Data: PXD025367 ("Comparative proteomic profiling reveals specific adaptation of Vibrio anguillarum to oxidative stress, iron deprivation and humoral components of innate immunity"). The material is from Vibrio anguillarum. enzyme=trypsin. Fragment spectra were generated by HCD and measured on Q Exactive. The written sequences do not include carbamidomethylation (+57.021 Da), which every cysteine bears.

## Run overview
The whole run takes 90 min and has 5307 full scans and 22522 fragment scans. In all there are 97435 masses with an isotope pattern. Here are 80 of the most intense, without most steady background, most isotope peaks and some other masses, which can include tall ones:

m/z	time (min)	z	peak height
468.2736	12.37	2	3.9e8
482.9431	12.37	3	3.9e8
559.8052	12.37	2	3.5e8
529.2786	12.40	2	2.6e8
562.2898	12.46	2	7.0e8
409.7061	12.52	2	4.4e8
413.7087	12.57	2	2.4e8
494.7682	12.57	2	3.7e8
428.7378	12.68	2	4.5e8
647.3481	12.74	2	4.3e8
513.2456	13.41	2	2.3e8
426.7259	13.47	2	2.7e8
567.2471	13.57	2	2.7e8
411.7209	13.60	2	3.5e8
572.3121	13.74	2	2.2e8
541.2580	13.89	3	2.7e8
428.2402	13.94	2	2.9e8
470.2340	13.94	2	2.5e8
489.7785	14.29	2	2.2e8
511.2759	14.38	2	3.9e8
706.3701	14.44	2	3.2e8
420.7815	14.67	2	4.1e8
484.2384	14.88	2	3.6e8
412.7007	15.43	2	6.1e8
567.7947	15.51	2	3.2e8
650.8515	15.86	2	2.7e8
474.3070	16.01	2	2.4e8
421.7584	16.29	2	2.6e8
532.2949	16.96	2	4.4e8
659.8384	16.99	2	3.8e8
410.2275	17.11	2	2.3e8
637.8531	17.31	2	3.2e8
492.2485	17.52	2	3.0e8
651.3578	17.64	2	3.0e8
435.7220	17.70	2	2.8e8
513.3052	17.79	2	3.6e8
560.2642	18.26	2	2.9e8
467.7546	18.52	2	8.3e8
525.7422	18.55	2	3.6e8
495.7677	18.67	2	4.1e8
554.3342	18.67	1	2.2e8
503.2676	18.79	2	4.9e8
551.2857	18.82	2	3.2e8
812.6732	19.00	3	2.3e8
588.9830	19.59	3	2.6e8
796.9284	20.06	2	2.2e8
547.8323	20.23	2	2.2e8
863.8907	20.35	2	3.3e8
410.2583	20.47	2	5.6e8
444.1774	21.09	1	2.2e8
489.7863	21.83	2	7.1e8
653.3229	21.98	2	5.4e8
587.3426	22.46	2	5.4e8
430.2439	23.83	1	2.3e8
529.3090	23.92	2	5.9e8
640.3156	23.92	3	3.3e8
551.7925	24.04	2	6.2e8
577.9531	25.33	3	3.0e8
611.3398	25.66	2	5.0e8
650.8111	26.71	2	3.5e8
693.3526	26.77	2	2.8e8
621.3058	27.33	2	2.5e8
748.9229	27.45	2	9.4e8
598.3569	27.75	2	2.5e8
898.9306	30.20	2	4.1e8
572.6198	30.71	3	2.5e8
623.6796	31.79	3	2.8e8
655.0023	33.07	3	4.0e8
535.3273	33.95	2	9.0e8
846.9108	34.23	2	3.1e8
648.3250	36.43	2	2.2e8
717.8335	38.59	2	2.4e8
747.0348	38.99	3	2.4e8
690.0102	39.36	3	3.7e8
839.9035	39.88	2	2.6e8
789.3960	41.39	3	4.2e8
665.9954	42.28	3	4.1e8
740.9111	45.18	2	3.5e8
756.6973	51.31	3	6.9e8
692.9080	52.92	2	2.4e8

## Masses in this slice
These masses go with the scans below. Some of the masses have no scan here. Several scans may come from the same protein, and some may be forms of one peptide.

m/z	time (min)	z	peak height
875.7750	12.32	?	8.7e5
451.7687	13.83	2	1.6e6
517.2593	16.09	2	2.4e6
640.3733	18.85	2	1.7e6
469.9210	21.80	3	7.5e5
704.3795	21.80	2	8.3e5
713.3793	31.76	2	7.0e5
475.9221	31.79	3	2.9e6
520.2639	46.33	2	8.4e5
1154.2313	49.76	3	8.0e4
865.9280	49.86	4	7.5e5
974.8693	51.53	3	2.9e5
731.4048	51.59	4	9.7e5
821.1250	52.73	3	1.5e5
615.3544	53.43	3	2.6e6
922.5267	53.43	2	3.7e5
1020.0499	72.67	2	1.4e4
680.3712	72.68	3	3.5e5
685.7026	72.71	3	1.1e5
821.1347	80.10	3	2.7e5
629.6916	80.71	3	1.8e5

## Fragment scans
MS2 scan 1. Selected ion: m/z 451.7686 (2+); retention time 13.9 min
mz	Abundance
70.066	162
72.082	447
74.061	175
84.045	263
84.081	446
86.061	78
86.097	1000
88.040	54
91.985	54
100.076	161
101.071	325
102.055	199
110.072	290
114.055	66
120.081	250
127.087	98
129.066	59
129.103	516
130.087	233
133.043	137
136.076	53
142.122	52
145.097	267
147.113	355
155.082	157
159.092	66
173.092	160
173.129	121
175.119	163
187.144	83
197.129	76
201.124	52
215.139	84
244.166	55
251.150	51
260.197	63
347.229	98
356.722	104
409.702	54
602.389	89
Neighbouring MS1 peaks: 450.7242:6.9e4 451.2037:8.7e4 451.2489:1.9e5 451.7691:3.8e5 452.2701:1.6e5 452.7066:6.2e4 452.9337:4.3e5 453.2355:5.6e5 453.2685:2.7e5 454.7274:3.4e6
Ions assigned:
147.113,y1
260.197,y2
347.229,y3
602.389,y6
173.092,b2
129.103,y1-H2O
130.087,y1-NH3
215.139,y4-NH3^2
356.722,y7-H2O^2
155.082,b2-H2O
145.097,a2
173.129,SI-CO internal
201.124,SI internal
72.082,immonium V
74.061,immonium T
84.045,immonium Q-NH3
84.081,immonium K-NH3
86.097,immonium L/I
101.071,immonium Q
Peptide matches:
#1 ATQGVVSIK [0.80]
Source protein: DNA gyrase subunit A (gyrA, A0ABR9Z2P9), if the peptide is right

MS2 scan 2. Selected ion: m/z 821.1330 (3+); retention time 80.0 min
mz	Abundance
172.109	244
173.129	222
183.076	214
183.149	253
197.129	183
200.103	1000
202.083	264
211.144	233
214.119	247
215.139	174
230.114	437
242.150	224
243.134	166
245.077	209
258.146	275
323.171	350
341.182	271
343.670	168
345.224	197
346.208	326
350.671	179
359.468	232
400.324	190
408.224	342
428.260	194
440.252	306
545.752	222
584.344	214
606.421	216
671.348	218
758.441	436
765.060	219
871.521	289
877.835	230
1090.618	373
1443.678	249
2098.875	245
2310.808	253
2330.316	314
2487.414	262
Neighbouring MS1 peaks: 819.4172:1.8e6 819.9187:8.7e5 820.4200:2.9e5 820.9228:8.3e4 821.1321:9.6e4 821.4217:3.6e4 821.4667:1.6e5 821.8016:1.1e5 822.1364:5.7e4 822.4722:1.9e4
Ions assigned:
346.208,y3
758.441,y7
871.521,y8
211.144,b2
1090.618,b10
258.146,y2-NH3
183.149,a2
408.224,PPNV internal
Peptide matches:
#1 LPPNVLVEDLIQAGMIGLLEAQK [0.60]
Source protein: RNA polymerase sigma factor FliA (fliA, A0ABR9Z1Q6), if the peptide is right

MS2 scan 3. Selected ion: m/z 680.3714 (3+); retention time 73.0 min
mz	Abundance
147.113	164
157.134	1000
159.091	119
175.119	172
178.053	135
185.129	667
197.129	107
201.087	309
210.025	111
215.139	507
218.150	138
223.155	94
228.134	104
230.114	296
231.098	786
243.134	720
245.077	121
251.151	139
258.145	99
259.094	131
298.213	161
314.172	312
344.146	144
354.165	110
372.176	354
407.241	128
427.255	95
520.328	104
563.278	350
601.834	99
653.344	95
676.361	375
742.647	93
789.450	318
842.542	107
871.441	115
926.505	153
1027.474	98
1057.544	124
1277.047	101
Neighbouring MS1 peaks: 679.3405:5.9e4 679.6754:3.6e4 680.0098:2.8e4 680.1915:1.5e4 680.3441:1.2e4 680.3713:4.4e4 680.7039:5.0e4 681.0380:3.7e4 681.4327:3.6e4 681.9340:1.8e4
Ions assigned:
175.119,y1
563.278,y5
676.361,y6
789.450,y7
926.505,y8
1057.544,y9
871.441,y15^2
185.129,b2
298.213,b3
427.255,b4
157.134,a2
314.172,EIA internal
354.165,LEE-H2O internal
372.176,LEE internal
Peptide matches:
#1 ALLEEIAELMHILASTER [0.99]
Source protein: DNA gyrase subunit A (gyrA, A0ABR9Z2P9)

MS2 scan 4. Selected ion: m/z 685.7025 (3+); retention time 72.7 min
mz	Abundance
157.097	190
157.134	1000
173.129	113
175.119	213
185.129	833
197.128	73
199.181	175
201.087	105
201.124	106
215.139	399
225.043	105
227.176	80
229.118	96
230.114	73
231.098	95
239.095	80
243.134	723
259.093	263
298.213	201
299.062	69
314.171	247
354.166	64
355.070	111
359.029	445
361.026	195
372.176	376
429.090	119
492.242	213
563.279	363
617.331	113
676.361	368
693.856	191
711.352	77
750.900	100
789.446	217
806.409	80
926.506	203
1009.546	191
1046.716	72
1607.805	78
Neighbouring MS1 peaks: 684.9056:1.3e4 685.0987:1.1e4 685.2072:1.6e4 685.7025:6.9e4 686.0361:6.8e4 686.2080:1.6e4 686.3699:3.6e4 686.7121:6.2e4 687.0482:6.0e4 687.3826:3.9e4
Against scan 3, this peptide measures about 15.99 Da heavier. The peaks in common include that scan's b2, b3, y1, y5, y6, y7 and y8.
Ions assigned:
175.119,y1
492.242,y4
563.279,y5
676.361,y6
789.446,y7
926.506,y8
693.856,y12^2
185.129,b2
298.213,b3
1009.546,y9-CH4SO
806.409,y14-NH3^2
157.134,a2
199.181,LL-CO internal
201.087,AE internal
215.139,LE-CO internal
227.176,LL internal
231.098,TE internal
243.134,LE internal
259.093,EE internal
314.171,EIA internal
354.166,LEE-H2O internal
372.176,LEE internal
Peptide matches:
#1 ALLEEIAELM[+15.9949]HILASTER [0.99]
Source protein: DNA gyrase subunit A (gyrA, A0ABR9Z2P9)

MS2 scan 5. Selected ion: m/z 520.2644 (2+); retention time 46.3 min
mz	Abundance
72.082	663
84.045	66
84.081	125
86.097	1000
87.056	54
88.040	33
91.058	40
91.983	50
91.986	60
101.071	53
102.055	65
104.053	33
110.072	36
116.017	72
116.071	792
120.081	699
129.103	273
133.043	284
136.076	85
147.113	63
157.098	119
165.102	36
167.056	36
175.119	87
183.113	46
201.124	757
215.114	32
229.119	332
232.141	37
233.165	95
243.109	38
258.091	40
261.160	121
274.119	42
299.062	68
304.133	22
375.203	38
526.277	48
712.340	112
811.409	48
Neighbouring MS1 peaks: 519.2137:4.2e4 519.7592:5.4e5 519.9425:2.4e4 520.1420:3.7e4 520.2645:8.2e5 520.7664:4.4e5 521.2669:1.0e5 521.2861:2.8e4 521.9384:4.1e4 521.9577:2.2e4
Ions assigned:
175.119,y1
232.141,y2
526.277,y4
712.340,y6
811.409,y7
229.119,b2
215.114,y2-NH3
88.040,a1
201.124,a2
129.103,VG-CO internal
157.098,VG internal
72.082,immonium V
84.045,immonium E-H2O
86.097,immonium L/I
102.055,immonium E
120.081,immonium F
Peptide matches:
#1 DLVGEFFGR [0.98]
Source protein: Chaperone protein HscA homolog (hscA, A0AAW4AA41)

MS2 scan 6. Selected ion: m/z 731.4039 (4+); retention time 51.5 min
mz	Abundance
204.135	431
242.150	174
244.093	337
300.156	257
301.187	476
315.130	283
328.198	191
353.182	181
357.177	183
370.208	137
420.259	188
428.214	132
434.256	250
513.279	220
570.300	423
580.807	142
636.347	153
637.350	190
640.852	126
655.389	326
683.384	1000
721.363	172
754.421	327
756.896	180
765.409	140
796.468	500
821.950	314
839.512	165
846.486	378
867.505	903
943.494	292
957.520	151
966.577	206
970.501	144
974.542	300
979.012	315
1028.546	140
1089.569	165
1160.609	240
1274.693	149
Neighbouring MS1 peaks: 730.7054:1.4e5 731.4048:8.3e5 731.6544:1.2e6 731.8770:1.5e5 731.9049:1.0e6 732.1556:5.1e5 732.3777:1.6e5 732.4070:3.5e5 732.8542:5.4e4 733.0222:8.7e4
Ions assigned:
204.135,y2
636.347,y5
846.486,y7
974.542,y8
1089.569,y9
1160.609,y10
580.807,y10^2
637.350,y11^2
765.409,y13^2
821.950,y14^2
943.494,y16^2
979.012,y17^2
1028.546,y18^2
513.279,b4
570.300,b5
683.384,b6
796.468,b7
867.505,b8
434.256,b8^2
966.577,b9
640.852,b12^2
957.520,y8-NH3
756.896,y13-NH3^2
970.501,y17-NH3^2
655.389,a6
839.512,a8
242.150,LQ internal
244.093,QD internal
300.156,LAD internal
315.130,ANE internal
357.177,NEL internal
370.208,LQQ internal
428.214,ANEL internal
Peptide matches:
#1 IRQDGILAVANELQQLADQPIRFEGK [0.99]
Source protein: Phospholipid-binding protein MlaC (mlaC, A0AAW4AUZ1)

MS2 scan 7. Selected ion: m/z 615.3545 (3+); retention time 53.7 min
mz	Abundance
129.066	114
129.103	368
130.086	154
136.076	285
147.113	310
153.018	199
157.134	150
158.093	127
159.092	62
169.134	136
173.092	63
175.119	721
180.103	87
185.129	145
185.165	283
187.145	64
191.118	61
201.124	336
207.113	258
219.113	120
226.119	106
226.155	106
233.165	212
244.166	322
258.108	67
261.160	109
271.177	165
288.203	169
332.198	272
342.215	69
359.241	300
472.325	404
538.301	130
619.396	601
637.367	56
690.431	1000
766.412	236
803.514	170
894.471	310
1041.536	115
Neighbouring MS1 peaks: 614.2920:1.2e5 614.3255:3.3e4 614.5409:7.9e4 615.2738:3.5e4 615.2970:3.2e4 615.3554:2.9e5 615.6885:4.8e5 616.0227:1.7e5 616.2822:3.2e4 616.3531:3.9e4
Ions assigned:
175.119,y1
288.203,y2
359.241,y3
472.325,y4
619.396,y5
690.431,y6
803.514,y7
538.301,b5
637.367,b6
766.412,b7
894.471,b8
1041.536,b9
158.093,y1-NH3
271.177,y2-NH3
342.215,y3-NH3
185.165,a2
157.134,LA-CO internal
185.129,LA internal
191.118,AF-CO internal
219.113,AF internal
233.165,FL-CO internal
258.108,EQ internal
261.160,FL internal
332.198,FLA internal
Peptide matches:
#1 VITHSVEQFLAFLALR [0.99]
Source protein: Phosphatase (PL14_10815, A0ABD4QWB2)

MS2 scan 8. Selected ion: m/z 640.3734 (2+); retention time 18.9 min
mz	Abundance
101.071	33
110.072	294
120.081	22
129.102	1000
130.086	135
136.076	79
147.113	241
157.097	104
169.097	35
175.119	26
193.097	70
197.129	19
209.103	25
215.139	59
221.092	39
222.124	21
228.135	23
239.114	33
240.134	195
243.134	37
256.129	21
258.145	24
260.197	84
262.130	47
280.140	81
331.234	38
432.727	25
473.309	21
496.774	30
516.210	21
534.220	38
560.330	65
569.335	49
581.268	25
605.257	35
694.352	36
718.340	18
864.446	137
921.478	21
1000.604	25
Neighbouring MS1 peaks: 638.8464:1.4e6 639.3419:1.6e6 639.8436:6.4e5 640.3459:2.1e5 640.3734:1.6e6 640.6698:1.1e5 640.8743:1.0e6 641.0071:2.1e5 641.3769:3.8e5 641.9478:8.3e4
Ions assigned:
147.113,y1
260.197,y2
473.309,y4
1000.604,y9
569.335,y10^2
280.140,b3
581.268,b6
694.352,b7
921.478,b9
129.102,y1-H2O
130.086,y1-NH3
560.330,y10-H2O^2
262.130,b3-H2O
110.072,immonium H
Peptide matches:
#1 AAHTEALINVIK [0.99]
Source protein: Phosphatase (PL14_10815, A0ABD4QWB2)

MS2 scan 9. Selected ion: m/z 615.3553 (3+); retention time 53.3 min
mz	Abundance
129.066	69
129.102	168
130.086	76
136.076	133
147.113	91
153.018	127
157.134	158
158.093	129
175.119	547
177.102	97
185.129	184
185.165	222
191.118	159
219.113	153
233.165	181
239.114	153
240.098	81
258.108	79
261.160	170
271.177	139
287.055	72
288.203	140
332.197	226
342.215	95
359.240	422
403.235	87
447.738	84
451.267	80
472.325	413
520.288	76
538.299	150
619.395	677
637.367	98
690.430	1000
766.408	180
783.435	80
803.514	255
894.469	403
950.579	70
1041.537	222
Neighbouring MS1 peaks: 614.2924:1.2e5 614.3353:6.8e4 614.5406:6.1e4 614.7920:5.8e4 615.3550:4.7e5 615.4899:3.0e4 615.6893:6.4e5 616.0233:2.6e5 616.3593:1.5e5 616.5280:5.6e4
The same precursor as scan 7 and at about the same time. Shared peaks include that scan's b9, y1, y2, y3, y4, y5, y6 and y7.
Ions assigned:
175.119,y1
288.203,y2
359.240,y3
472.325,y4
619.395,y5
690.430,y6
803.514,y7
950.579,y8
451.267,b4
538.299,b5
637.367,b6
766.408,b7
894.469,b8
447.738,b8^2
1041.537,b9
158.093,y1-NH3
271.177,y2-NH3
342.215,y3-NH3
520.288,b5-H2O
185.165,a2
157.134,LA-CO internal
185.129,LA internal
191.118,AF-CO internal
219.113,AF internal
233.165,FL-CO internal
239.114,TH internal
240.098,EQ-H2O internal
258.108,EQ internal
261.160,FL internal
332.197,FLA internal
403.235,AFLA internal
Peptide matches:
#1 VITHSVEQFLAFLALR [0.99]
Source protein: Phosphatase (PL14_10815, A0ABD4QWB2)

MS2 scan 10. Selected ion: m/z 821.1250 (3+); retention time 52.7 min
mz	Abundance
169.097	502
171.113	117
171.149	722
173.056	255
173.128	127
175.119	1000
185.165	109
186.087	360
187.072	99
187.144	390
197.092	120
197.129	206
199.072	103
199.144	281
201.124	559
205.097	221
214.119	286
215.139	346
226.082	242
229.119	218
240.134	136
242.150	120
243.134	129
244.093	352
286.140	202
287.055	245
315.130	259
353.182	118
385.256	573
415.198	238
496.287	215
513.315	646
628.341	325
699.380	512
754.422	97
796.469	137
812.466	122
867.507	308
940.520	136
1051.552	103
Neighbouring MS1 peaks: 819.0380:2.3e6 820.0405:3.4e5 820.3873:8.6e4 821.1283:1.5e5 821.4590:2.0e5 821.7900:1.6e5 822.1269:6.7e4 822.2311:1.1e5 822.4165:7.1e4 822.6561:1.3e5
Against scan 6, the neutral mass is about 461.23 Da lighter. Shared peaks include scan 6's b7 and b8. Shifted by that mass: that scan's y5 to 175.119 (y1 here), y7 to 385.256 (y3 here), y8 to 513.315 (y4 here), y9 to 628.341 (y5 here), y10 to 699.380 (y6 here).
Ions assigned:
175.119,y1
385.256,y3
513.315,y4
628.341,y5
699.380,y6
812.466,y7
940.520,y8
796.469,b7
867.507,b8
496.287,y4-NH3
1051.552,y9-NH3
242.150,AVA internal
286.140,DGI internal
315.130,ANE internal
Peptide matches:
#1 IRQDGILAVANELQQLADQPIR [0.90]
Source protein: Phospholipid-binding protein MlaC (mlaC, A0AAW4AUZ1)

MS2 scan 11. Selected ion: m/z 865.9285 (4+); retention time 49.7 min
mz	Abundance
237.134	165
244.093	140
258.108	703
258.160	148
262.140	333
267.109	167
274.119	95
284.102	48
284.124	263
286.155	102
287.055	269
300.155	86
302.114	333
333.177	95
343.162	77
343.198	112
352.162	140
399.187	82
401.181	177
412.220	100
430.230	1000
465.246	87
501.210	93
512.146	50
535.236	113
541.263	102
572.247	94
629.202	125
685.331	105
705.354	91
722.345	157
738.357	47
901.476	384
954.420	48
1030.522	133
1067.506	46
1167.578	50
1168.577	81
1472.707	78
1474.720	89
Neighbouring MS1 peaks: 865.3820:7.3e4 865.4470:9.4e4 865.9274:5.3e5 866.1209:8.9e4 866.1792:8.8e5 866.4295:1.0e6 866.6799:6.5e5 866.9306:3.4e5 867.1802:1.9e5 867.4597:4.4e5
Ions assigned:
262.140,y2
333.177,y3
430.230,y4
705.354,y6
901.476,y8
1030.522,y9
1167.578,y10
1472.707,y13
258.108,b3
722.345,b7
738.357,b14^2
412.220,y4-H2O
541.263,y5-NH3
237.134,VH internal
244.093,DQ internal
258.160,WV-CO internal
267.109,HE internal
274.119,DW-CO internal
284.124,PAD internal
286.155,WV internal
300.155,GEI internal
302.114,DW internal
343.162,VDQ internal
352.162,DVH internal
399.187,PSVD internal
401.181,DWV internal
465.246,IDVH internal
501.210,SFHE internal
Peptide matches:
#1 AGEIDVHPSVDQNLDWVIASFHEPVFQPADK [0.90]
Source protein: Phosphatase (PL14_10815, A0ABD4QWB2)

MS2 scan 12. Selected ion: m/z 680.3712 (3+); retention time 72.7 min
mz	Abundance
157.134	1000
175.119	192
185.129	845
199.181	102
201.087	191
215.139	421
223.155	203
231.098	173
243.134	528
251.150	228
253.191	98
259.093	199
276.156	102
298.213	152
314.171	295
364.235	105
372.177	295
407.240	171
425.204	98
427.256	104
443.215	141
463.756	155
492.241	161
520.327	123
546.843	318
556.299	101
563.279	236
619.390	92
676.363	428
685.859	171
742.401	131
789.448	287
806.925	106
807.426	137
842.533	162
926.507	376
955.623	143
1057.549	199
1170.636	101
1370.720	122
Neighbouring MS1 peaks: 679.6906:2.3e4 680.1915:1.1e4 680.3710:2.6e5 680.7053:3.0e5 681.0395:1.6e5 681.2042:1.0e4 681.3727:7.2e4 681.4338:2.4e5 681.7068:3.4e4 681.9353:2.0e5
Same precursor as scan 3 and at about the same time. Recurring here: scan 3's b3, b4, y1, y5, y6, y7, y8 and y9.
Ions assigned:
175.119,y1
492.241,y4
563.279,y5
676.363,y6
789.448,y7
926.507,y8
463.756,y8^2
1057.549,y9
1170.636,y10
1370.720,y12
685.859,y12^2
742.401,y13^2
806.925,y14^2
185.129,b2
298.213,b3
427.256,b4
556.299,b5
157.134,a2
201.087,AE internal
215.139,LE-CO internal
223.155,HI-CO internal
231.098,TE internal
243.134,LE internal
251.150,HI internal
259.093,EE internal
314.171,EIA internal
364.235,HIL internal
372.177,LEE internal
443.215,EEIA internal
807.426,y14^2 M+1
Peptide matches:
#1 ALLEEIAELMHILASTER [0.99]
Source protein: DNA gyrase subunit A (gyrA, A0ABR9Z2P9)

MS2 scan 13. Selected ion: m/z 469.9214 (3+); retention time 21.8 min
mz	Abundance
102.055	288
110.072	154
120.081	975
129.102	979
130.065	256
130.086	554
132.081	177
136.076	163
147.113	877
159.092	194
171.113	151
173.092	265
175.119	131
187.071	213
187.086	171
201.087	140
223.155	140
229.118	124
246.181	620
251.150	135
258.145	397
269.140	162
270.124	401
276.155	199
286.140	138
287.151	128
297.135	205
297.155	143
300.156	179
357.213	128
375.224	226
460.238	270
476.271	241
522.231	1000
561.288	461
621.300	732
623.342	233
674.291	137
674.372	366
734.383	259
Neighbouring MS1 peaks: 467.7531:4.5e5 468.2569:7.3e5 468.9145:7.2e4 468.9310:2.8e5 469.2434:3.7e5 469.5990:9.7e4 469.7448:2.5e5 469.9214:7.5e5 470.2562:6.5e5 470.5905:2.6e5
Ions assigned:
147.113,y1
276.155,y2
375.224,y3
561.288,y5
674.372,y6
522.231,b4
621.300,b5
734.383,b6
129.102,y1-H2O
130.086,y1-NH3
258.145,y2-H2O
357.213,y3-H2O
171.113,LG internal
187.071,GE internal
229.118,EV internal
286.140,GEV internal
300.156,LGE internal
102.055,immonium E
136.076,immonium Y
Peptide matches:
#1 SRYDVILGEVEK [0.99]
Source protein: ATP-dependent zinc protease (EAY07_01200, A0AAW4AKA6)

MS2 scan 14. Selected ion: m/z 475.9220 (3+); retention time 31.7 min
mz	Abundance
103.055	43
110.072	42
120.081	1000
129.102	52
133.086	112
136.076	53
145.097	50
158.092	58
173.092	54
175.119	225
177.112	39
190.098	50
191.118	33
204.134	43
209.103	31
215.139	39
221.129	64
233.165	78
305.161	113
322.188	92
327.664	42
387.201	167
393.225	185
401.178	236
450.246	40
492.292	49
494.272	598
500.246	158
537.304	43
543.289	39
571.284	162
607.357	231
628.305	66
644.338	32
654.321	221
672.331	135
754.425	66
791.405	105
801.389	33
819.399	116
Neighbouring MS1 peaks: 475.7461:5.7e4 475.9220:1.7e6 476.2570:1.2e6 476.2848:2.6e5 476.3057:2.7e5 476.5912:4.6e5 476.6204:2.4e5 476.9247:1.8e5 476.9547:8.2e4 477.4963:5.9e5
Ions assigned:
175.119,y1
322.188,y2
393.225,y3
494.272,y4
607.357,y5
754.425,y6
401.178,b3
500.246,b4
571.284,b5
672.331,b6
819.399,b7
158.092,y1-NH3
305.161,y2-NH3
654.321,b6-H2O
327.664,b6-H2O^2
801.389,b7-H2O
543.289,a5
644.338,a6
791.405,a7
145.097,AT-CO internal
173.092,AT internal
215.139,IT internal
120.081,immonium F
Peptide matches:
#1 REDVATFITAFR [0.99]
Source protein: Phospholipid-binding protein MlaC (mlaC, A0AAW4AUZ1)

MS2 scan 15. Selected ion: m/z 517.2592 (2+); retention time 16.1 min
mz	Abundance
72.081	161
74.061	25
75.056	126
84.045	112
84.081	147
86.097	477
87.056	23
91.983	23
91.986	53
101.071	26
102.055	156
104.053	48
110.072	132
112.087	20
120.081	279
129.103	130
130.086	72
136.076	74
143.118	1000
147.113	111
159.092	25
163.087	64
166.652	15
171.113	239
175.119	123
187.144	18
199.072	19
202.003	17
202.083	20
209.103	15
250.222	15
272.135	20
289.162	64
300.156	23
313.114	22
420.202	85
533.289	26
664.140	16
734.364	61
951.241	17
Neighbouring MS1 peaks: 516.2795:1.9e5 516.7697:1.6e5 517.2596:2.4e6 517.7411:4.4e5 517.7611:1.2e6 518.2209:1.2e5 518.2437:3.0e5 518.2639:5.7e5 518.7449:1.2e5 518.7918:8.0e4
Ions assigned:
175.119,y1
289.162,y2
420.202,y3
533.289,y4
734.364,y6
171.113,b2
300.156,b3
272.135,y2-NH3
143.118,a2
202.083,SN internal
84.045,immonium E-H2O
86.097,immonium L/I
87.056,immonium N
102.055,immonium E
104.053,immonium M
112.087,immonium R-NH3
Peptide matches:
#1 GIESNIMNR [0.99]
Source protein: Phosphatase (PL14_10815, A0ABD4QWB2)

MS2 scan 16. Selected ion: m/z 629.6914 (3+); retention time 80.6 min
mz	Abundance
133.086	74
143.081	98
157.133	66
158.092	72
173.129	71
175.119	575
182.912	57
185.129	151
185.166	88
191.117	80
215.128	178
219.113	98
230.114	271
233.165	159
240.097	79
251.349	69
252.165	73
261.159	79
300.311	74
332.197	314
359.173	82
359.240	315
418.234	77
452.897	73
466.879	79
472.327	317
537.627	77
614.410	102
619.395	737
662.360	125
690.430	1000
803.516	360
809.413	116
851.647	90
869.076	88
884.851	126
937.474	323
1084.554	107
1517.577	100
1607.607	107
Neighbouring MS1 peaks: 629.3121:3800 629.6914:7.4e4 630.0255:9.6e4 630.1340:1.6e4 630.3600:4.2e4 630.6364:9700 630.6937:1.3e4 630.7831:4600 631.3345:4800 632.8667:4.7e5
Against scan 9, this peptide measures about 43.01 Da heavier. Recurring here: scan 9's y1, y3, y4, y5, y6 and y7. Moved by the same mass: scan 9's b7 to 809.413, b8 to 937.474, b9 to 1084.554.
Ions assigned:
175.119,y1
359.240,y3
472.327,y4
619.395,y5
690.430,y6
803.516,y7
143.081,b1
809.413,b7
937.474,b8
1084.554,b9
158.092,y1-NH3
662.360,b6-H2O
157.133,LA-CO internal
185.129,LA internal
191.117,AF-CO internal
219.113,AF internal
233.165,FL-CO internal
261.159,FL internal
332.197,FLA internal
Peptide matches:
#1 [+43.0058]-VITHSVEQFLAFLALR [0.80]
Source protein: Phosphatase (PL14_10815, A0ABD4QWB2), if the peptide is right

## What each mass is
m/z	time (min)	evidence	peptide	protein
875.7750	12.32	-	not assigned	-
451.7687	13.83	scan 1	ATQGVVSIK (uncertain)	gyrA, if the peptide is right
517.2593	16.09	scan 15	GIESNIMNR	Phosphatase (A0ABD4QWB2)
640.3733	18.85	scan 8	AAHTEALINVIK	Phosphatase (A0ABD4QWB2)
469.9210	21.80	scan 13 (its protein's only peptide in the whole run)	SRYDVILGEVEK	ATP-dependent zinc protease (A0AAW4AKA6) (rests on one peptide)
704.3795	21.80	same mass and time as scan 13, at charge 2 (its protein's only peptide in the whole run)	SRYDVILGEVEK	ATP-dependent zinc protease (A0AAW4AKA6) (rests on one peptide)
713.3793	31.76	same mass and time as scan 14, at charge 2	REDVATFITAFR	mlaC
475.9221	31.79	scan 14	REDVATFITAFR	mlaC
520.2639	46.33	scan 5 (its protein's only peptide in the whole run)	DLVGEFFGR	hscA (rests on one peptide)
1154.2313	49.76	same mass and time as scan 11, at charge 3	AGEIDVHPSVDQNLDWVIASFHEPVFQPADK	Phosphatase (A0ABD4QWB2)
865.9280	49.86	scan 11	AGEIDVHPSVDQNLDWVIASFHEPVFQPADK	Phosphatase (A0ABD4QWB2)
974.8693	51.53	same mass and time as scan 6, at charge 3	IRQDGILAVANELQQLADQPIRFEGK	mlaC
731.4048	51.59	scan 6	IRQDGILAVANELQQLADQPIRFEGK	mlaC
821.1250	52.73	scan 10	IRQDGILAVANELQQLADQPIR	mlaC
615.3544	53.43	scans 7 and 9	VITHSVEQFLAFLALR	Phosphatase (A0ABD4QWB2)
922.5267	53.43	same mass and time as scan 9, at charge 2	VITHSVEQFLAFLALR	Phosphatase (A0ABD4QWB2)
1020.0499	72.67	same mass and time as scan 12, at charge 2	ALLEEIAELMHILASTER	gyrA
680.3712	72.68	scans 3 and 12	ALLEEIAELMHILASTER	gyrA
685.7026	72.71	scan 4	ALLEEIAELM[+15.9949]HILASTER	gyrA
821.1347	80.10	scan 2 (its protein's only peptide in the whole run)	LPPNVLVEDLIQAGMIGLLEAQK (uncertain)	fliA, if the peptide is right (rests on one peptide)
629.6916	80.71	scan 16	[+43.0058]-VITHSVEQFLAFLALR (uncertain)	Phosphatase (A0ABD4QWB2), if the peptide is right

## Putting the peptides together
- Scans 6, 10 and 14: 3 peptides of Phospholipid-binding protein MlaC (mlaC, A0AAW4AUZ1). These scans cover residues 88-99 and 185-210 of its 212 residues.
- Scans 7, 8, 9, 11 and 15: 4 peptides of Phosphatase (PL14_10815, A0ABD4QWB2). These scans cover residues 72-123 and 221-236 of its 247 residues. Scan 16 may belong here too.